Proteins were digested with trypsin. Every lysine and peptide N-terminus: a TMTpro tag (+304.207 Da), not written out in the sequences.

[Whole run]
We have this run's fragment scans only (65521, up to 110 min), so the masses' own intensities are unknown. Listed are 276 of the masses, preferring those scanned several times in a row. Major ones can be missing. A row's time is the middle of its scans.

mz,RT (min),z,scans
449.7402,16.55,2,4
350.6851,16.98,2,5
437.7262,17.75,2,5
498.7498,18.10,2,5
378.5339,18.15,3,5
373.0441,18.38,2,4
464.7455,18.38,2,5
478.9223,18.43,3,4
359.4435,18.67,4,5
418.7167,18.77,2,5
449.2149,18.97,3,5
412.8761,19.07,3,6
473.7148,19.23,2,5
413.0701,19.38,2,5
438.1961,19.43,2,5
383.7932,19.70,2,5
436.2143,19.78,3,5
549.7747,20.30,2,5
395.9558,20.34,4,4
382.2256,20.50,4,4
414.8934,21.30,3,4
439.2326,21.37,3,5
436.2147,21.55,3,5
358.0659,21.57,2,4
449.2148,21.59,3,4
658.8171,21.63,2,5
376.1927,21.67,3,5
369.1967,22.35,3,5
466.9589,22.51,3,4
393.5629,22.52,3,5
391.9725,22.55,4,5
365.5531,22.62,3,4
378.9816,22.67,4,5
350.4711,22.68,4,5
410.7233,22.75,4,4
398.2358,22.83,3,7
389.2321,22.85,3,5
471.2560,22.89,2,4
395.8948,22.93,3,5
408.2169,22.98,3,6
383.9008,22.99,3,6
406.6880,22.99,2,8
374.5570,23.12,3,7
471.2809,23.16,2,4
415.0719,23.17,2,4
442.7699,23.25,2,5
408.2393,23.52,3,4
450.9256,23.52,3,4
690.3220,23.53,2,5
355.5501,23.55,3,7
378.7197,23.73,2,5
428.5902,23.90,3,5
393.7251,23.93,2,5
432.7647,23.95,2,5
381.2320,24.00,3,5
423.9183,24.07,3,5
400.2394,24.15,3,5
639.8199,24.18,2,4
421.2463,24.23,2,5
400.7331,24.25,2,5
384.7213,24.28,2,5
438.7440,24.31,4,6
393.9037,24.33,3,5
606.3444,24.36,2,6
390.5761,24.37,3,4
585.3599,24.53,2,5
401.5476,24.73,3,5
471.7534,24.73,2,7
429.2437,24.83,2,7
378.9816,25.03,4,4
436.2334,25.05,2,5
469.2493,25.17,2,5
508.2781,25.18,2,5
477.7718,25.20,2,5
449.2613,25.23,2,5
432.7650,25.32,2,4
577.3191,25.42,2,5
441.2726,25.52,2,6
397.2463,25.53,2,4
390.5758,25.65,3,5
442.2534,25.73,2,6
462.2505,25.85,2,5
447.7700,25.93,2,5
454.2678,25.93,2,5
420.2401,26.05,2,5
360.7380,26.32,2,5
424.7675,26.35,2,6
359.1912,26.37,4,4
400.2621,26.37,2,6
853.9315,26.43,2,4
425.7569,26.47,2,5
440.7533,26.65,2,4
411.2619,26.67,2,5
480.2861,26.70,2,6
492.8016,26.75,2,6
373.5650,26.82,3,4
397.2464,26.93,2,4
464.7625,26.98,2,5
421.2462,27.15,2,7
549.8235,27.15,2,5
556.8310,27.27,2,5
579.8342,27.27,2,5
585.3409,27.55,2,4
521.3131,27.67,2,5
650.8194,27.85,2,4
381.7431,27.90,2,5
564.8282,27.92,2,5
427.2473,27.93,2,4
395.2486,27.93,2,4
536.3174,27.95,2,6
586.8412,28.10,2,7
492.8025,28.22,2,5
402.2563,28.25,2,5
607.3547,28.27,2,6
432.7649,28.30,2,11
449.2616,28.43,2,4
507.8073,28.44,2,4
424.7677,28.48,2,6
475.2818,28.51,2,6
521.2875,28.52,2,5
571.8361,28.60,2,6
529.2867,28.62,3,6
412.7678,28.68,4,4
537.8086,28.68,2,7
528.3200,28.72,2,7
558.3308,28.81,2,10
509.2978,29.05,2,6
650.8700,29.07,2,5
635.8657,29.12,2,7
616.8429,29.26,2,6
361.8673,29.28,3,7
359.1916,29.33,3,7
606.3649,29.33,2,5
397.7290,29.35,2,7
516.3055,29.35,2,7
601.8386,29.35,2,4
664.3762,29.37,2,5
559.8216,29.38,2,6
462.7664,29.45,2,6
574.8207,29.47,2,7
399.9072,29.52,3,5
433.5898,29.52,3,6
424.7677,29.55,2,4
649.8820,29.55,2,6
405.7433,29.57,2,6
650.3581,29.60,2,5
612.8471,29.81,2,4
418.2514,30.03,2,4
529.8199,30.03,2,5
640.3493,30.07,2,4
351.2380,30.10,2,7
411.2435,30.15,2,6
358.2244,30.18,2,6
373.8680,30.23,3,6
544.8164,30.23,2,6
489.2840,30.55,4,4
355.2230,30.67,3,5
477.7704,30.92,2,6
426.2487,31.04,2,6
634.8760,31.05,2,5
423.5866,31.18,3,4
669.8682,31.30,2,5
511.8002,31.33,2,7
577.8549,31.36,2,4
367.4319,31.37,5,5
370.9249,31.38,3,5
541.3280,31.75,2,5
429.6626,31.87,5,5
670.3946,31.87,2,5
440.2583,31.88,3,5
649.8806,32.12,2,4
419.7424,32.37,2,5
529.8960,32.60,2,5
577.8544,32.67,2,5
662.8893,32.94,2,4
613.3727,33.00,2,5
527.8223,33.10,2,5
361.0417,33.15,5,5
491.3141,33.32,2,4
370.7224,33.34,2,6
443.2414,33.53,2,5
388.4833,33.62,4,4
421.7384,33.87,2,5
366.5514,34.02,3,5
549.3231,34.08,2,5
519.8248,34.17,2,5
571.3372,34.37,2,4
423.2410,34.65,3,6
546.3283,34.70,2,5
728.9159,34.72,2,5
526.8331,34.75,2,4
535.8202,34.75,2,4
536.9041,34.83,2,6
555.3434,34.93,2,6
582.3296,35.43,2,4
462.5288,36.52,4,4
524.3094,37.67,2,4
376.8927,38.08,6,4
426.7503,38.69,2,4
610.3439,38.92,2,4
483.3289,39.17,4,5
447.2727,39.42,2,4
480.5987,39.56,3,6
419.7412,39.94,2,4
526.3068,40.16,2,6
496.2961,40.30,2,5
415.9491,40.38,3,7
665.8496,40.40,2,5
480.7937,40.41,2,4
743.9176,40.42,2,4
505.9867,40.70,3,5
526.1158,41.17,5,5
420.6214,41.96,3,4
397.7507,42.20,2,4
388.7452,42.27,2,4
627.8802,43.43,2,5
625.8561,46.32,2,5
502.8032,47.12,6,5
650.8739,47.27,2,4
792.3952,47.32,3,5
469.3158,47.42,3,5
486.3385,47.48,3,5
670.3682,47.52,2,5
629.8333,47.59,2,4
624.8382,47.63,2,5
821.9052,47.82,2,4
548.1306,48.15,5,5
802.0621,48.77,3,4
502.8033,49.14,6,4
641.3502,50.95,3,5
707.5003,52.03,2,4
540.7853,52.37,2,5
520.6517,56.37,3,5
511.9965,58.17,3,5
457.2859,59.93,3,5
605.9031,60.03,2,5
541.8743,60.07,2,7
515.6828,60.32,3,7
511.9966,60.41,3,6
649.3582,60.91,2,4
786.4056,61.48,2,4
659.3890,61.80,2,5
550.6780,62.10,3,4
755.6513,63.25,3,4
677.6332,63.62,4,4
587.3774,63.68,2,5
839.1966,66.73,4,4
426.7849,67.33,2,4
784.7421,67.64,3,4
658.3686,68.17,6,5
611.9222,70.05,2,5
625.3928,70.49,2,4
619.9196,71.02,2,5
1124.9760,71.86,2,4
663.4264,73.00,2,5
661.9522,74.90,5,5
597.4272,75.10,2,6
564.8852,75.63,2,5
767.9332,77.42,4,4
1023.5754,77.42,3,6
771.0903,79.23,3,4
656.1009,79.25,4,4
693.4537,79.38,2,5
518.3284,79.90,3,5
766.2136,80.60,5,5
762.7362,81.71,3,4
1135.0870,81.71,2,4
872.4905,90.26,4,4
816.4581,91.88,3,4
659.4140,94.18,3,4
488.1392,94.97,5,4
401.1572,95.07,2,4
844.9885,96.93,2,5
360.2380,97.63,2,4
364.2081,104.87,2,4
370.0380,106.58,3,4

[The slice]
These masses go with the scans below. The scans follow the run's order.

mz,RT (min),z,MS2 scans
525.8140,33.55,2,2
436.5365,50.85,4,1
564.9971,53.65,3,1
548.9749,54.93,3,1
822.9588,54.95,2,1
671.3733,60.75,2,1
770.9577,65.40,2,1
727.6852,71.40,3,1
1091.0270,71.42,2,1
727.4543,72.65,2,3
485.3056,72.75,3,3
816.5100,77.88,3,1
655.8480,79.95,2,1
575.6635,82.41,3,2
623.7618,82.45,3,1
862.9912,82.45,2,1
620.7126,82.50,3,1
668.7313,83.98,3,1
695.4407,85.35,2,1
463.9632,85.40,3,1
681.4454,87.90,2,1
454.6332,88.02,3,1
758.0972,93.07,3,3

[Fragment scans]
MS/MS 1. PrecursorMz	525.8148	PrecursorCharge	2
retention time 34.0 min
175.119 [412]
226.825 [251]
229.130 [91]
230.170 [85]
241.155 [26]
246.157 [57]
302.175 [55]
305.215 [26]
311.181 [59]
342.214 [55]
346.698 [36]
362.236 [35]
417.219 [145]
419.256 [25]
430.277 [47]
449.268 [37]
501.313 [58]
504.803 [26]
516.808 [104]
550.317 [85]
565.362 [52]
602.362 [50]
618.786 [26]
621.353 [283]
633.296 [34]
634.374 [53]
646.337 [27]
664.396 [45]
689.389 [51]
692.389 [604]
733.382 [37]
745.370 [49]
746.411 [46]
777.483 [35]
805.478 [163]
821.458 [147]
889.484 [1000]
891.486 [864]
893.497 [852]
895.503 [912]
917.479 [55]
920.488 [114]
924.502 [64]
Proposed sequence: GSTAALAR
Reliability: 99%
Identified fragments:
y1 175.119
y2-NH3 229.130
y2 246.157
tag ion 305.215
y3-NH3 342.214
b1 362.236
y4 430.277
b2 449.268
y5 501.313
precursor-H2O++ 516.808
b3 550.317
y6 602.362
b4 621.353
a5 664.396
y7 689.389
b5 692.389
a6 777.483
b6 805.478

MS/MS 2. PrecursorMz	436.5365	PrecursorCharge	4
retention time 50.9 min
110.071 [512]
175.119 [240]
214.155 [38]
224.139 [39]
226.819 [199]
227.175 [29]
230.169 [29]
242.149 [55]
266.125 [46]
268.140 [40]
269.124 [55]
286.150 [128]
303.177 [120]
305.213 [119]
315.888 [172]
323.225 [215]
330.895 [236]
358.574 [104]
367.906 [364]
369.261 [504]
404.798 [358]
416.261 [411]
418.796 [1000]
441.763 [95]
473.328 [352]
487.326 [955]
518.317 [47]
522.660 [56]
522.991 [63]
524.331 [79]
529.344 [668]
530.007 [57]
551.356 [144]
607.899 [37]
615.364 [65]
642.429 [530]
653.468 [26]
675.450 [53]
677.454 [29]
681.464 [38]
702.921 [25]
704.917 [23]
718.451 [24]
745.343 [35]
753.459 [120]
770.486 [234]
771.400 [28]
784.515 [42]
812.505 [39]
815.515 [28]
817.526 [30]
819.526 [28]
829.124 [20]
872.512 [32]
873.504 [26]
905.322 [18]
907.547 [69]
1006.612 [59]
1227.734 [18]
Proposed sequence: KVHQLLLQR
Reliability: 99%
Identified fragments:
Imm-H 110.071
y1 175.119
internal-QL-CO 214.155
internal-LL 227.175
internal-QL 242.149
internal-HQ 266.125
y2-NH3 286.150
y2 303.177
tag ion 305.213
b4+++ 367.906
b1++ 369.261
y3 416.261
b2++ 418.796
b3++ 487.326
y4 529.344
b4++ 551.356
b5++ 607.899
y5 642.429
y6-NH3 753.459
y6 770.486
y7 907.547
y8 1006.612

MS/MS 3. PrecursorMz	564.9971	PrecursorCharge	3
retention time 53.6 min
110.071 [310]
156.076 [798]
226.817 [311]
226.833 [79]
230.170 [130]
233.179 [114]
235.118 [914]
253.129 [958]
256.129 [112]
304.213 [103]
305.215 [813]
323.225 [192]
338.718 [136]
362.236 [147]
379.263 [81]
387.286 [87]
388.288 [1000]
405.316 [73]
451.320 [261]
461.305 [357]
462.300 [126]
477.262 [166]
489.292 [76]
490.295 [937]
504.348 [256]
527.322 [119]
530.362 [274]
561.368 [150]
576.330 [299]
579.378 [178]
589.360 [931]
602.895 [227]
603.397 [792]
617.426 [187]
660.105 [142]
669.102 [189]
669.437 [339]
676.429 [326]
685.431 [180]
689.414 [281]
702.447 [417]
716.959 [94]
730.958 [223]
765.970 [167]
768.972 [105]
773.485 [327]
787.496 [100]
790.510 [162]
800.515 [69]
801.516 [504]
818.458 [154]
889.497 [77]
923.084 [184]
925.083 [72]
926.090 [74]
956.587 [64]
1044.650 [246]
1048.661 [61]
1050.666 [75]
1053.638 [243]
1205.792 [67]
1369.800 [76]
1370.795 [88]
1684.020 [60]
Proposed sequence: GDVLEAQPGAK
Reliability: 90%
Identified fragments:
tag ion 305.215
y4++ 338.718
b1 362.236
y1 451.320
b2 477.262
y2-H2O 504.348
y3-H2O 561.368
b3 576.330
y3 579.378
y4 676.429
b4 689.414
b5 818.458
b6 889.497

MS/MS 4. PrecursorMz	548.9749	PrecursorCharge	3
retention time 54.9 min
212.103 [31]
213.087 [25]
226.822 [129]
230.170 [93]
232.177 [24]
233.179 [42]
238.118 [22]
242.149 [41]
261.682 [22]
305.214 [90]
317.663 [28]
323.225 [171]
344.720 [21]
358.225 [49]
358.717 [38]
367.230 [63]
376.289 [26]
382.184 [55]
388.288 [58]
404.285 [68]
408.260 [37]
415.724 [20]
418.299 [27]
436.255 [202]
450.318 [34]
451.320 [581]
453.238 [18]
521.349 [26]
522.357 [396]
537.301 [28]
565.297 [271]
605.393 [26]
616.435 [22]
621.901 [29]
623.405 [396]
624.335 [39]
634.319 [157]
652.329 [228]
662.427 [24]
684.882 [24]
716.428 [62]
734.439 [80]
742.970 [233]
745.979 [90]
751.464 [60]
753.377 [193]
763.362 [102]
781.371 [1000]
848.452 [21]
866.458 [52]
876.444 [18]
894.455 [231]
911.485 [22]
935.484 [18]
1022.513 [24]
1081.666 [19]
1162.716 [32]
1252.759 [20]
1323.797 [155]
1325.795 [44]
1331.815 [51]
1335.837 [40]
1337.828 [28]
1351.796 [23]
Proposed sequence: MESELQTAK
Reliability: 99%
Identified fragments:
internal-LQ 242.149
y2++ 261.682
tag ion 305.214
y4-H2O++ 367.230
a1 408.260
b1 436.255
y1 451.320
y2 522.357
a2 537.301
b2 565.297
y3-H2O 605.393
y3 623.405
a3 624.335
b3-H2O 634.319
b3 652.329
y4-NH3 734.439
y4 751.464
a4 753.377
b4-H2O 763.362
b4 781.371
a5 866.458
b5-H2O 876.444
b5 894.455
b6 1022.513

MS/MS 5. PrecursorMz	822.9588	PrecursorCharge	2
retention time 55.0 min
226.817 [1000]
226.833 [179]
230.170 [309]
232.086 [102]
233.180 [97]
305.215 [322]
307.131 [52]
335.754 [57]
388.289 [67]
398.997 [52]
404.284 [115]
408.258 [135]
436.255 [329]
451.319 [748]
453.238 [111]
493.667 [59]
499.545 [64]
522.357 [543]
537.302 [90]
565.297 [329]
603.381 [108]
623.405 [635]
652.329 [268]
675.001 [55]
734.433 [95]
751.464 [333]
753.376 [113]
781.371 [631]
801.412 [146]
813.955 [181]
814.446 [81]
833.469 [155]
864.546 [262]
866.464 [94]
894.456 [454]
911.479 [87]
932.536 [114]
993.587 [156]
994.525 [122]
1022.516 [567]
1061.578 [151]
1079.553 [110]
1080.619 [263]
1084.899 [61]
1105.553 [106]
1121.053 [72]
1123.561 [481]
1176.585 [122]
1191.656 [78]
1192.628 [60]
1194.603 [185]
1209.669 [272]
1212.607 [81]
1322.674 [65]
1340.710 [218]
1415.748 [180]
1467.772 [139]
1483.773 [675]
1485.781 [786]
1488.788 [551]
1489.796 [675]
The same neutral mass as scan 4, at another charge and at about the same time. Shared peaks include that scan's b3, b4, b5, b6, y1, y2, y3 and y4.
Proposed sequence: MESELQTAK
Reliability: 99%
Identified fragments:
tag ion 305.215
a1 408.258
b1 436.255
y1 451.319
y2 522.357
a2 537.302
b2 565.297
y3 623.405
b3 652.329
y4-NH3 734.433
y4 751.464
a4 753.376
b4 781.371
precursor-H2O++ 813.955
precursor-NH3++ 814.446
y5 864.546
a5 866.464
b5 894.456
y6 993.587
a6 994.525
b6 1022.516
y7 1080.619
b7-H2O 1105.553
b7 1123.561
b8-H2O 1176.585
y8-H2O 1191.656
y8-NH3 1192.628
b8 1194.603
y8 1209.669

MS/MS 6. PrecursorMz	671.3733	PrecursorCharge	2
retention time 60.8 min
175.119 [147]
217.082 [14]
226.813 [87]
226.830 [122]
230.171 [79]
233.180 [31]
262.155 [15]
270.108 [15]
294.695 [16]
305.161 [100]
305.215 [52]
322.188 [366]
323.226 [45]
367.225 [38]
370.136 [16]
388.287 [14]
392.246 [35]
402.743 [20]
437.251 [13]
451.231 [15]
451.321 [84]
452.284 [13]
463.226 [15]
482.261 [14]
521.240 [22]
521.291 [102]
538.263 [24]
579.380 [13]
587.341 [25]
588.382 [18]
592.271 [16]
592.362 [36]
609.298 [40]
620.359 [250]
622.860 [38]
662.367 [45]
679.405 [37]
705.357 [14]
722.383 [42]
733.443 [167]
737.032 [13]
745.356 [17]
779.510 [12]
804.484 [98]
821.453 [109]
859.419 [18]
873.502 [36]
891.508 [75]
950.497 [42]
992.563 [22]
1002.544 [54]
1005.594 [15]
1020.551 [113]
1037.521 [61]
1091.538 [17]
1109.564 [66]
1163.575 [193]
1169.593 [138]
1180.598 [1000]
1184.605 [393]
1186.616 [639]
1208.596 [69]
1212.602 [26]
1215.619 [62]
Proposed sequence: SEVLASEFR
Reliability: 99%
Identified fragments:
y1 175.119
y2-NH3 305.161
tag ion 305.215
y2 322.188
b1 392.246
y3 451.231
y4-NH3 521.240
b2 521.291
y4 538.263
y5-NH3 592.271
a3 592.362
y5 609.298
b3 620.359
precursor-H2O++ 662.367
y6-NH3 705.357
y6 722.383
b4 733.443
b5 804.484
y7 821.453
b6-H2O 873.502
b6 891.508
y8 950.497
a7 992.563
b7-H2O 1002.544
b7 1020.551

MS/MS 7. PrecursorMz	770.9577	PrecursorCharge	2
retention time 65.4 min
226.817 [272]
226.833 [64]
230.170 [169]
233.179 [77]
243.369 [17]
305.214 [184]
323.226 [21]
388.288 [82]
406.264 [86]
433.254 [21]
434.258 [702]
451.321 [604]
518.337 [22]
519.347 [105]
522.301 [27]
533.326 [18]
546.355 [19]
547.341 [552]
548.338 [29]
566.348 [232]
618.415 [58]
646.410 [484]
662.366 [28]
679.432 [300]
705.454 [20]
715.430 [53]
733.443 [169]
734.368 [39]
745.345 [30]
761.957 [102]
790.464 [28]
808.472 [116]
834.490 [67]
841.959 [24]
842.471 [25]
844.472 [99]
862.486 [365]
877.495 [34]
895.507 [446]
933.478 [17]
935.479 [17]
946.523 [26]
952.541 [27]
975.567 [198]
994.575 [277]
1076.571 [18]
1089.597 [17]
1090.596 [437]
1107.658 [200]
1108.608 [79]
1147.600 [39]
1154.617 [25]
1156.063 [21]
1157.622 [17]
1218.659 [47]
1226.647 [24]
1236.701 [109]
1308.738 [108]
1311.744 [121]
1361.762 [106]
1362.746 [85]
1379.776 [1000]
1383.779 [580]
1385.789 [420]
Proposed sequence: EIVSELDK
Reliability: 99%
Identified fragments:
tag ion 305.214
a1 406.264
b1 434.258
y1 451.321
a2 519.347
b2 547.341
y2-H2O 548.338
y2 566.348
a3 618.415
b3 646.410
y3 679.432
b4-H2O 715.430
b4 733.443
precursor-H2O++ 761.957
y4-H2O 790.464
y4 808.472
a5 834.490
b5-H2O 844.472
b5 862.486
y5-H2O 877.495
y5 895.507
b6 975.567
y6 994.575
b7 1090.596
y7 1107.658

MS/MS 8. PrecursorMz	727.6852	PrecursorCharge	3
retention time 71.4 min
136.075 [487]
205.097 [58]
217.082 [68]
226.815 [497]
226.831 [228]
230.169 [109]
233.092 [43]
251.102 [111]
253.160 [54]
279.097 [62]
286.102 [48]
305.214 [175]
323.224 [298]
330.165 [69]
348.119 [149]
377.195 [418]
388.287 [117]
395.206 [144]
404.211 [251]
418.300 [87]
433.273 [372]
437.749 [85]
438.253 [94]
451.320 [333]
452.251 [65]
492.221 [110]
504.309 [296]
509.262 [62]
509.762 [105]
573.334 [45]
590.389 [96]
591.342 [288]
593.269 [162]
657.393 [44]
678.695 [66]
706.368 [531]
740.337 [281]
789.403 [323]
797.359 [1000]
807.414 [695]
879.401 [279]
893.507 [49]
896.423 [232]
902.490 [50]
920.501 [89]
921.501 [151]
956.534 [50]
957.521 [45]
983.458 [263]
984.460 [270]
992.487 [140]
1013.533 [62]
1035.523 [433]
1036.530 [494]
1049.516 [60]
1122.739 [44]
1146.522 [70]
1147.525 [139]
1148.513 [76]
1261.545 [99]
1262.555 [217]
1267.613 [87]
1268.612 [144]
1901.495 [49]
Proposed sequence: QASDTIDYSVGFTDMAR
Reliability: 99%
Identified fragments:
Imm-Y 136.075
internal-GF 205.097
internal-DT 217.082
internal-YS-H2O 233.092
internal-YS 251.102
internal-DY 279.097
tag ion 305.214
internal-DTI 330.165
internal-TDM 348.119
y3 377.195
b1 433.273
y4 492.221
b2 504.309
b3-H2O 573.334
b3 591.342
y5 593.269
b4 706.368
y6 740.337
b5-H2O 789.403
y7 797.359
b5 807.414
y8-NH3 879.401
y8 896.423
b6-H2O 902.490
b6 920.501
y9 983.458
y9 isotope 984.460
b7 1035.523
b7 isotope 1036.530
y10 1146.522
y11 1261.545
b9-H2O 1267.613

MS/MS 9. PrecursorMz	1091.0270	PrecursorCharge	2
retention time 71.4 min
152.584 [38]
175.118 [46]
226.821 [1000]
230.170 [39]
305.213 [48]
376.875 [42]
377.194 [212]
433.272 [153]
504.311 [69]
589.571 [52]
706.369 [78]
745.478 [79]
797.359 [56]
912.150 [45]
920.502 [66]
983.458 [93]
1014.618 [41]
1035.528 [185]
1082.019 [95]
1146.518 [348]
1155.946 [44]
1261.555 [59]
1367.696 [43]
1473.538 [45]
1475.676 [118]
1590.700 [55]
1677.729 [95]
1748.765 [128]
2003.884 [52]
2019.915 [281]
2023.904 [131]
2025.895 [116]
The same neutral mass as scan 8, at another charge and at about the same time. Recurring here: scan 8's b4, b6, b7, y3, y7, y9, y10 and y11.
Proposed sequence: QASDTIDYSVGFTDMAR
Reliability: 99%
Identified fragments:
y1 175.118
tag ion 305.213
y3 377.194
b1 433.272
b2 504.311
b4 706.369
y7 797.359
b6 920.502
y9 983.458
b7 1035.528
precursor-H2O++ 1082.019
y10 1146.518
y11 1261.555
y13 1475.676
y14 1590.700
y15 1677.729
y16 1748.765

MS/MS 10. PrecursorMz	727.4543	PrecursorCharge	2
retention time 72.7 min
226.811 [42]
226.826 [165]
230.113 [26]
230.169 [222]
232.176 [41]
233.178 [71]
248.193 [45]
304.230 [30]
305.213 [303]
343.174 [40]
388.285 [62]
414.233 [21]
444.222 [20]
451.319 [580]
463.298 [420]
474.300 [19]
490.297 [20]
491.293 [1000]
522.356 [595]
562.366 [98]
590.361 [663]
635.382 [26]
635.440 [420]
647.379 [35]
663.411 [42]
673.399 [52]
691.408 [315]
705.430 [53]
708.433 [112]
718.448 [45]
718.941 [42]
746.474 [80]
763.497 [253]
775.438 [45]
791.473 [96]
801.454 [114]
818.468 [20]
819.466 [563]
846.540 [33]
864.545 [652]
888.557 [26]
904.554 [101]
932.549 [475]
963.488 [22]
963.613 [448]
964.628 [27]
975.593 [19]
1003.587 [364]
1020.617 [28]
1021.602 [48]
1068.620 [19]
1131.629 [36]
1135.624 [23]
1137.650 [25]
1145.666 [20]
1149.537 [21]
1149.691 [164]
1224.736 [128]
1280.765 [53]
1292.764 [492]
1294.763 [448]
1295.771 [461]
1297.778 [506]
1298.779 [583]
Proposed sequence: WVTQLAK
Reliability: 99%
Identified fragments:
internal-TQ 230.113
tag ion 305.213
internal-TQLA 414.233
y1 451.319
a1 463.298
b1 491.293
y2 522.356
a2 562.366
b2 590.361
y3 635.440
a3 663.411
b3-H2O 673.399
b3 691.408
precursor-H2O++ 718.448
precursor-NH3++ 718.941
y4-NH3 746.474
y4 763.497
a4 791.473
b4-H2O 801.454
b4 819.466
y5-H2O 846.540
y5 864.545
a5 904.554
b5 932.549
y6 963.613
a6 975.593
b6 1003.587

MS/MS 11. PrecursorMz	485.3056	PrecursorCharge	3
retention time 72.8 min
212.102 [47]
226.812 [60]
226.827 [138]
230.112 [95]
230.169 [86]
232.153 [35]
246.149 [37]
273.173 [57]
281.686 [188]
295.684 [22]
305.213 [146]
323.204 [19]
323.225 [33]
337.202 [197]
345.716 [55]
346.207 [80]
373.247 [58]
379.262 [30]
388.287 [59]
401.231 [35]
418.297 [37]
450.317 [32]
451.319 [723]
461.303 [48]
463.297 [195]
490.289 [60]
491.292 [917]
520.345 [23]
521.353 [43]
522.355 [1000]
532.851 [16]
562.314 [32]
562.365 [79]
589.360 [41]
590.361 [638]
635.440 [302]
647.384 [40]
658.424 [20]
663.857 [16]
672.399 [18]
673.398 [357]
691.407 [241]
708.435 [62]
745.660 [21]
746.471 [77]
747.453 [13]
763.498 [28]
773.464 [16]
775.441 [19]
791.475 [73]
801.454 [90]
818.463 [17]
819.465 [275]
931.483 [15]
Same neutral mass as scan 10, in a different charge state and at about the same time. Shared peaks include that scan's b1, b2, b3, b4, y1, y2, y3 and y4.
Proposed sequence: WVTQLAK
Reliability: 99%
Identified fragments:
internal-TQ-H2O 212.102
internal-TQ 230.112
tag ion 305.213
y1 451.319
a1 463.297
b1 491.292
y2 522.355
a2 562.365
b2 590.361
y3 635.440
b3-H2O 673.398
b3 691.407
y4-NH3 746.471
y4 763.498
a4 791.475
b4-H2O 801.454
b4 819.465

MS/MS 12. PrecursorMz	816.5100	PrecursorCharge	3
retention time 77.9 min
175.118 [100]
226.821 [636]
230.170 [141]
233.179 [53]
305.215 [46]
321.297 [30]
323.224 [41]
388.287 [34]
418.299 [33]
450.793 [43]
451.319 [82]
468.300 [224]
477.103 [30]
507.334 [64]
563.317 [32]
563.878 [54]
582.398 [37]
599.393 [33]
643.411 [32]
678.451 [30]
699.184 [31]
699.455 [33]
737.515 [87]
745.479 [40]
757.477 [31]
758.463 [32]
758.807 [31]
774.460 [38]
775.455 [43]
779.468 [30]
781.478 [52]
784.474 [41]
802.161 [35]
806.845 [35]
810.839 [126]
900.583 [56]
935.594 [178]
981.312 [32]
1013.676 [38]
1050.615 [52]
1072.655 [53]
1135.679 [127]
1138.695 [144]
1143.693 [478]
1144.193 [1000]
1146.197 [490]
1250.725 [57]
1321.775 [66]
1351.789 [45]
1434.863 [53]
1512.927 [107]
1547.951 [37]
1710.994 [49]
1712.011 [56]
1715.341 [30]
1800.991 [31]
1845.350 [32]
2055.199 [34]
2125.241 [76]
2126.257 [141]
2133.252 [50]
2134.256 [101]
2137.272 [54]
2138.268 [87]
Proposed sequence: KYLLASLDQSLKR
Reliability: 75%
Alternative assignments: KYLIASLDQSLKR (25%)
Identified fragments under the best match:
y1 175.118
tag ion 305.215
b2++ 450.793
y5++ 468.300
b3++ 507.334
b4++ 563.878
b5++ 599.393
b7++ 699.455
b1 737.515
precursor-NH3+++ 810.839
b2 900.583
y5 935.594
b3 1013.676
y6 1050.615
y8 1250.725
y9 1321.775
y10 1434.863
b8 1512.927
y11 1547.951
y12 1710.994
y12 isotope 1712.011

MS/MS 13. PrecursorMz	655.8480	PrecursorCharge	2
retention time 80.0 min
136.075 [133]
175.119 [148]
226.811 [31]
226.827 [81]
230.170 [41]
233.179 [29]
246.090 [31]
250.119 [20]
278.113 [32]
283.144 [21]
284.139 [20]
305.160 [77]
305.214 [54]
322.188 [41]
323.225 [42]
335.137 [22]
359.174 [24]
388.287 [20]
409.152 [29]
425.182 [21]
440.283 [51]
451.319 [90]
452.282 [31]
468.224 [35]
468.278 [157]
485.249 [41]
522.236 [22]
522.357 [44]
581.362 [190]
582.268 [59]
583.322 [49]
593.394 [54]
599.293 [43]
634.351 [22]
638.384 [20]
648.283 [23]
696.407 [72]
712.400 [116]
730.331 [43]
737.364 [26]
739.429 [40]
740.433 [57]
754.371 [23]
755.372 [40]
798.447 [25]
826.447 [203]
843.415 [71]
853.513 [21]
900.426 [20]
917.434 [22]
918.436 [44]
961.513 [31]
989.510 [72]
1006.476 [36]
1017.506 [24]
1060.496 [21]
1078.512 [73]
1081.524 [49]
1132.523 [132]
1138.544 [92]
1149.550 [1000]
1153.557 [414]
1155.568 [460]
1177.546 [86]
Proposed sequence: YLMNYFR
Reliability: 99%
Identified fragments:
Imm-Y 136.075
y1 175.119
y2-NH3 305.160
tag ion 305.214
y2 322.188
internal-LMN 359.174
internal-MNY 409.152
internal-NYF 425.182
a1 440.283
y3-NH3 468.224
b1 468.278
y3 485.249
internal-LMNY 522.236
b2 581.362
y4-NH3 582.268
y4 599.293
b3 712.400
y5 730.331
a4 798.447
b4 826.447
y6 843.415
a5 961.513
b5 989.510

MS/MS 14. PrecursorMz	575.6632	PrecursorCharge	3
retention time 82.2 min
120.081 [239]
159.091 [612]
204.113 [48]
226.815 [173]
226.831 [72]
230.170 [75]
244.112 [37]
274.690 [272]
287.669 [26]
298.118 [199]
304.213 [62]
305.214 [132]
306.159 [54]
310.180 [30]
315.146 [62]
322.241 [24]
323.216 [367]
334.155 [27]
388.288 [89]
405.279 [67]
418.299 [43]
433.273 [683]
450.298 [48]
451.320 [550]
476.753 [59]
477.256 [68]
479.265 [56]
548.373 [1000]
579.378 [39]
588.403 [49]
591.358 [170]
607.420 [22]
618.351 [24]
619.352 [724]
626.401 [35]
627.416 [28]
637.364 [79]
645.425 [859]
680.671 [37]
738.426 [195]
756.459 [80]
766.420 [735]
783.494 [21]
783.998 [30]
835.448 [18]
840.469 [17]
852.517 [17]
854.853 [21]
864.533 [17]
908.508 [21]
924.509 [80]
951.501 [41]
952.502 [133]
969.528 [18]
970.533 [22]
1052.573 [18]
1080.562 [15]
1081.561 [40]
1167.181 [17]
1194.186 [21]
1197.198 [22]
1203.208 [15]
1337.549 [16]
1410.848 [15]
Proposed sequence: QWFWQPPK
Reliability: 99%
Identified fragments:
Imm-F 120.081
Imm-W 159.091
y2++ 274.690
tag ion 305.214
internal-WF-CO 306.159
internal-WQ 315.146
y3++ 323.216
internal-WF 334.155
a1 405.279
b1 433.273
y1 451.320
y2 548.373
a2 591.358
b2 619.352
y3-H2O 627.416
y3 645.425
a3 738.426
y4-NH3 756.459
b3 766.420
a4 924.509
b4 952.502
b5 1080.562

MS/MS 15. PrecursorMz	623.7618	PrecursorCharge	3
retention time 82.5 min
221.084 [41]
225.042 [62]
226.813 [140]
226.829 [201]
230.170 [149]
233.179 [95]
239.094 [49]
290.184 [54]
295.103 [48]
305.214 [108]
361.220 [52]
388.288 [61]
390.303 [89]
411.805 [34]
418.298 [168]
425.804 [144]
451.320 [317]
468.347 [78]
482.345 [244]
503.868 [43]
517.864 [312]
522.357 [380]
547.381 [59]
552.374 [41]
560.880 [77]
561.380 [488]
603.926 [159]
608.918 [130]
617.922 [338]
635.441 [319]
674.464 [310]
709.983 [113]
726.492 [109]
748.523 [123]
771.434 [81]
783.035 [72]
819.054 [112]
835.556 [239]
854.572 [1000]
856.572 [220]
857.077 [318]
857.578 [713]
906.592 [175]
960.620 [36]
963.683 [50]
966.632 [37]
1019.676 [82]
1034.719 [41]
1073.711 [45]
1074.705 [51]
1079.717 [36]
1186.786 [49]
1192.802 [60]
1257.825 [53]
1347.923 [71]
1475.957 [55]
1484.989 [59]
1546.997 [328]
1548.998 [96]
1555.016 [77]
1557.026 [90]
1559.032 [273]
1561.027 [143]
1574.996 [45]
Proposed sequence: LKLASILAK
Reliability: 99%
Identified fragments:
tag ion 305.214
a1 390.303
b1 418.298
b2++ 425.804
y1 451.320
b3++ 482.345
b4++ 517.864
y2 522.357
b5-H2O++ 552.374
b5++ 561.380
b6-H2O++ 608.918
b6++ 617.922
y3 635.441
b7++ 674.464
b8++ 709.983
y8++ 726.492
y4 748.523
y5 835.556
y6 906.592
b3 963.683
y7 1019.676
b4 1034.719
b7 1347.923

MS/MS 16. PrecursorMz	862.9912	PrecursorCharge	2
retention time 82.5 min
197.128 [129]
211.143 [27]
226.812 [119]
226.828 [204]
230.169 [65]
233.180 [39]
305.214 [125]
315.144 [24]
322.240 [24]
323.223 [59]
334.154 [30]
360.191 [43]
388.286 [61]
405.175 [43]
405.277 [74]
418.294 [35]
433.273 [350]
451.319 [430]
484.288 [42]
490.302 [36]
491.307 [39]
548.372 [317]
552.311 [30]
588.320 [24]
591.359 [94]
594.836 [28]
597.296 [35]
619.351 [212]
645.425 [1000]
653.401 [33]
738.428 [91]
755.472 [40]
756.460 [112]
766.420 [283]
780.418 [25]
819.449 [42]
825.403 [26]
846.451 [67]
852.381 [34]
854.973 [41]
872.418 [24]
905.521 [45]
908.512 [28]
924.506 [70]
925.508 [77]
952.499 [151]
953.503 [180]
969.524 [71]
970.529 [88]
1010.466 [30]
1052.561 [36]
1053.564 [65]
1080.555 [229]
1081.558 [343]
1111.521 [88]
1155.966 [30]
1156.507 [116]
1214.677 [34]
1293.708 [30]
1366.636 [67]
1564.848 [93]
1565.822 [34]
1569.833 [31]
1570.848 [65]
The same neutral mass as scan 14, in a different charge state and at about the same time. Recurring here: scan 14's b1, b2, b3, b4, b5, y1, y2 and y3.
Proposed sequence: QWFWQPPK
Reliability: 99%
Identified fragments:
tag ion 305.214
internal-WQ 315.144
internal-WF 334.154
a1 405.277
b1 433.273
y1 451.319
y2 548.372
a2 591.359
b2 619.351
y3 645.425
a3 738.428
y4-H2O 755.472
y4-NH3 756.460
b3 766.420
a4 924.506
a4 isotope 925.508
b4 952.499
b4 isotope 953.503
a5 1052.561
b5 1080.555

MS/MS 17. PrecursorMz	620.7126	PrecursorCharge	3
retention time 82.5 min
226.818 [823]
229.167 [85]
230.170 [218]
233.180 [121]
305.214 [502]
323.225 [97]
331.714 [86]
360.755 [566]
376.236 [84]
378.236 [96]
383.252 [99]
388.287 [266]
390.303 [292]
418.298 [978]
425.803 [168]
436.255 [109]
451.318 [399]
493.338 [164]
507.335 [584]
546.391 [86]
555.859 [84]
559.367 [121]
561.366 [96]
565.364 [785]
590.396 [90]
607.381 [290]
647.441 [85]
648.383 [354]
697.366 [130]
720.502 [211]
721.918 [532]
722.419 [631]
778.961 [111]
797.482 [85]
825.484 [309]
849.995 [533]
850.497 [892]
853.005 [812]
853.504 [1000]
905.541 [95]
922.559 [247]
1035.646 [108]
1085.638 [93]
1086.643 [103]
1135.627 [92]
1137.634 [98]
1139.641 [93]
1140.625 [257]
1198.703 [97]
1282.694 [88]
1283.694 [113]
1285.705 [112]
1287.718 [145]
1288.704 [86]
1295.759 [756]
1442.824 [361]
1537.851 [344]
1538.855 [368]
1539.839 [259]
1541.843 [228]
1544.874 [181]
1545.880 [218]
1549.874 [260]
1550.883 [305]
Proposed sequence: IFPYISDLKR
Reliability: 99%
Identified fragments:
tag ion 305.214
y3++ 360.755
a1 390.303
b1 418.298
b2 565.364
y2-NH3 590.396
y8++ 648.383
y3 720.502
y9++ 721.918
y9++ isotope 722.419
a4 797.482
b4 825.484
y5-NH3 905.541
y5 922.559
y6 1035.646
b7 1140.625
y7 1198.703
y8 1295.759
y9 1442.824

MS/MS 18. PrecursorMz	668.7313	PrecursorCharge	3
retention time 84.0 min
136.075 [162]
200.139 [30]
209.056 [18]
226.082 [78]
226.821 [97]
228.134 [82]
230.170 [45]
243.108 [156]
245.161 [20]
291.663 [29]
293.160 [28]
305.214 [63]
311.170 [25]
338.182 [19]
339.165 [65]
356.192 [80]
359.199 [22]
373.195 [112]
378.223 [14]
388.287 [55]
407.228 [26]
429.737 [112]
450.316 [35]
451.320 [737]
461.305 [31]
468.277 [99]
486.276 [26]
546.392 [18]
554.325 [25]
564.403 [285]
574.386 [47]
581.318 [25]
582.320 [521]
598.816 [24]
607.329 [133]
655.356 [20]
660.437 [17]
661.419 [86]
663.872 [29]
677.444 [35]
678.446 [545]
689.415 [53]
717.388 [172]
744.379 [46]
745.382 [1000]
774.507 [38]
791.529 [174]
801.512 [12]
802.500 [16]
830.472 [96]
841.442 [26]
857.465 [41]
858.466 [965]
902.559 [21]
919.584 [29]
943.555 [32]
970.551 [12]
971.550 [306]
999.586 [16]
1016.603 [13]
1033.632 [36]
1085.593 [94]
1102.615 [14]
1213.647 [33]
Proposed sequence: YNYLINQLNIK
Reliability: 99%
Identified fragments:
Imm-Y 136.075
internal-IN-CO 200.139
internal-IN 228.134
internal-NQ 243.108
tag ion 305.214
internal-INQ 356.192
y1 451.320
b1 468.277
y2-H2O 546.392
a2 554.325
y2 564.403
b2 582.320
y3-H2O 660.437
y3-NH3 661.419
y3 678.446
a3 717.388
b3 745.382
y4-NH3 774.507
y4 791.529
a4 830.472
b4-NH3 841.442
b4 858.466
y5-NH3 902.559
y5 919.584
a5 943.555
b5 971.550
y6-NH3 1016.603
y6 1033.632
b6 1085.593
b7 1213.647

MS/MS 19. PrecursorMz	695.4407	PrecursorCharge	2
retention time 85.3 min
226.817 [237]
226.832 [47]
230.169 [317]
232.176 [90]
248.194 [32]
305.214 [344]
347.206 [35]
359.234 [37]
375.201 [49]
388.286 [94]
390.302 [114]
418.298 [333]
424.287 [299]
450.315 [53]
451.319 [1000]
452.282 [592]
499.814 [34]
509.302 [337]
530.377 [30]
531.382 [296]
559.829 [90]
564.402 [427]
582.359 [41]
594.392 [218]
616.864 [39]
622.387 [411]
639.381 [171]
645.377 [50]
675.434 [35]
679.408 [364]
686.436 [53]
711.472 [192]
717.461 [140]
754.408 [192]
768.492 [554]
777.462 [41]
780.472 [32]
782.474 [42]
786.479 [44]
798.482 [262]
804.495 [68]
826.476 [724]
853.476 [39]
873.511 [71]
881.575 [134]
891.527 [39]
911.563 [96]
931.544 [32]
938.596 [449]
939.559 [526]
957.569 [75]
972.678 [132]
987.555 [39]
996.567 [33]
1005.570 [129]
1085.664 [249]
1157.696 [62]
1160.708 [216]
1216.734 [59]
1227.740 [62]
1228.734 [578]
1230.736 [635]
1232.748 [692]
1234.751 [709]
Proposed sequence: FGLGFIK
Reliability: 99%
Identified fragments:
tag ion 305.214
internal-GLGF 375.201
a1 424.287
y1 451.319
b1 452.282
b2 509.302
y2 564.402
a3 594.392
b3 622.387
b4 679.408
precursor-H2O++ 686.436
y3 711.472
y4 768.492
a5 798.482
b5 826.476
y5 881.575
a6 911.563
y6 938.596
b6 939.559

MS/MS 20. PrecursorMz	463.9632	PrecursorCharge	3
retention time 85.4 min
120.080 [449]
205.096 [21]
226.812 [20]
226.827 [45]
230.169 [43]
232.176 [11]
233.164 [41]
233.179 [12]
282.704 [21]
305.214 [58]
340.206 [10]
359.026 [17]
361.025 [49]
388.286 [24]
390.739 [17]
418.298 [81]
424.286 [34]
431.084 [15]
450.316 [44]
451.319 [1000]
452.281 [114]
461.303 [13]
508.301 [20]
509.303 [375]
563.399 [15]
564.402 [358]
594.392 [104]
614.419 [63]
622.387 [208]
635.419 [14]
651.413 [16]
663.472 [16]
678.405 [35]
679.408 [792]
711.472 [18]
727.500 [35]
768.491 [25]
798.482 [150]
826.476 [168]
The same neutral mass as scan 19, at another charge and at about the same time. Recurring here: scan 19's b2, b3, b4, b5, y1, y2, y3 and y4.
Proposed sequence: FGLGFIK
Reliability: 99%
Identified fragments:
Imm-F 120.080
internal-GF 205.096
y2++ 282.704
tag ion 305.214
a1 424.286
y1 451.319
b1 452.281
b2 509.303
y2 564.402
a3 594.392
b3 622.387
a4 651.413
b4 679.408
y3 711.472
y4 768.491
a5 798.482
b5 826.476

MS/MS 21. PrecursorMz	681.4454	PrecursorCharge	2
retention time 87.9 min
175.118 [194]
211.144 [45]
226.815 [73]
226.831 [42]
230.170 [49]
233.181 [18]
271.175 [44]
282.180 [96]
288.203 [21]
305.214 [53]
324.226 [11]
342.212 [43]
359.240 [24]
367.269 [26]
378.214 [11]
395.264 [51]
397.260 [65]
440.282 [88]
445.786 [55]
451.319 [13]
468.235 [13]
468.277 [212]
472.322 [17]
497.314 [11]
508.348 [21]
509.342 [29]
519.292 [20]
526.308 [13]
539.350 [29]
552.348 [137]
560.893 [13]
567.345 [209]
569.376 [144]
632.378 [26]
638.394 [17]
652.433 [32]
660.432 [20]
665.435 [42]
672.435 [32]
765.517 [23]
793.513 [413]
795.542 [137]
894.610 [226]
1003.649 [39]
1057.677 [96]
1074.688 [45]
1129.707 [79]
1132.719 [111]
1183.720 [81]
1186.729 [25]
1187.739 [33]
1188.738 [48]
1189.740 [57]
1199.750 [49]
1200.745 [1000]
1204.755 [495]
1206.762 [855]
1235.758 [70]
Proposed sequence: YVILPLALR
Reliability: 99%
Identified fragments:
y1 175.118
y2-NH3 271.175
internal-PLA 282.180
y2 288.203
tag ion 305.214
internal-ILP 324.226
y3-NH3 342.212
y3 359.240
internal-LPLA 395.264
a1 440.282
b1 468.277
y4 472.322
a2 539.350
y5-NH3 552.348
b2 567.345
y5 569.376
a3 652.433
y6-NH3 665.435
precursor-H2O++ 672.435
a4 765.517
b4 793.513
y7 795.542
y8 894.610
b6 1003.649
b7 1074.688

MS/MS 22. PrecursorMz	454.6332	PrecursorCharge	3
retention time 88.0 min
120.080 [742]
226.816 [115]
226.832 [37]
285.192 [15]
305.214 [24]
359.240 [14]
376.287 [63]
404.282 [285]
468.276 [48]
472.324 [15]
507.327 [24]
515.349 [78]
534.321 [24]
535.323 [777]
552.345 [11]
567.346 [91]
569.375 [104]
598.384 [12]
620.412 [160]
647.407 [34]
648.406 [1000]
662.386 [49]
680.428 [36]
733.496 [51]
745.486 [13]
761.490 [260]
Same neutral mass as scan 21, in a different charge state and at about the same time. Shared peaks include scan 21's b1, b2, y3, y4 and y5.
Proposed sequence: YVILPLALR
Reliability: 90%
Identified fragments:
y5++ 285.192
tag ion 305.214
y3 359.240
b1 468.276
y4 472.324
y5-NH3 552.345
b2 567.346
y5 569.375
b3 680.428

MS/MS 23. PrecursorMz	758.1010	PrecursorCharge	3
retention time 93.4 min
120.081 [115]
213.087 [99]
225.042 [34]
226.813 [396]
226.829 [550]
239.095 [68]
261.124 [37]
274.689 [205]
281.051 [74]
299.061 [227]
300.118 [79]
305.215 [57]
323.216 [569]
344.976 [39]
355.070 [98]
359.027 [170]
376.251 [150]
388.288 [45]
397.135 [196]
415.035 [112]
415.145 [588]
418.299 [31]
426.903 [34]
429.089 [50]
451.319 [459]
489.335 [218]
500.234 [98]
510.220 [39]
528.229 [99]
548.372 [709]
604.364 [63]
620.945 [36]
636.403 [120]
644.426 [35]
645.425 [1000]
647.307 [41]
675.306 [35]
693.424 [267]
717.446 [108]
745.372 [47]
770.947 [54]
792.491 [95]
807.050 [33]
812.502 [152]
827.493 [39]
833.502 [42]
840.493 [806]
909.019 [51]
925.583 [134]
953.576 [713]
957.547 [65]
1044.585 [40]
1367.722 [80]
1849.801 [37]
Proposed sequence: AIFGFIPDSDLFPPK
Reliability: 99%
Identified fragments:
Imm-F 120.081
internal-PD 213.087
y2++ 274.689
internal-PDS 300.118
tag ion 305.215
y3++ 323.216
b1 376.251
internal-PDSD 415.145
y1 451.319
b2 489.335
internal-PDSDL 528.229
y2 548.372
b3 636.403
y3 645.425
b4 693.424
y4 792.491
a5 812.502
b5 840.493
a6 925.583
b6 953.576
b10 1367.722

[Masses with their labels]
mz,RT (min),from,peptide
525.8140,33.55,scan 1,GSTAALAR
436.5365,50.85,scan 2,KVHQLLLQR
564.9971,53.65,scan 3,GDVLEAQPGAK
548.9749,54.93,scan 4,MESELQTAK
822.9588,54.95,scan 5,MESELQTAK
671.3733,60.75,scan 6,SEVLASEFR
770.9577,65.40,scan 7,EIVSELDK
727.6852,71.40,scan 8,QASDTIDYSVGFTDMAR
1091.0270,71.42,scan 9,QASDTIDYSVGFTDMAR
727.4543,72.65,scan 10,WVTQLAK
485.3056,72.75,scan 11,WVTQLAK
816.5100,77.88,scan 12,KYLLASLDQSLKR (I or L uncertain)
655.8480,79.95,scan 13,YLMNYFR
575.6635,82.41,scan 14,QWFWQPPK
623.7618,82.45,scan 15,LKLASILAK
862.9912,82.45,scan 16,QWFWQPPK
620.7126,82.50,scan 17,IFPYISDLKR
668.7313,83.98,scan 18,YNYLINQLNIK
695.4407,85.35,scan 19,FGLGFIK
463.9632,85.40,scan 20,FGLGFIK
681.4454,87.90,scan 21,YVILPLALR
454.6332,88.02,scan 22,YVILPLALR
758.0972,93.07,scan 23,AIFGFIPDSDLFPPK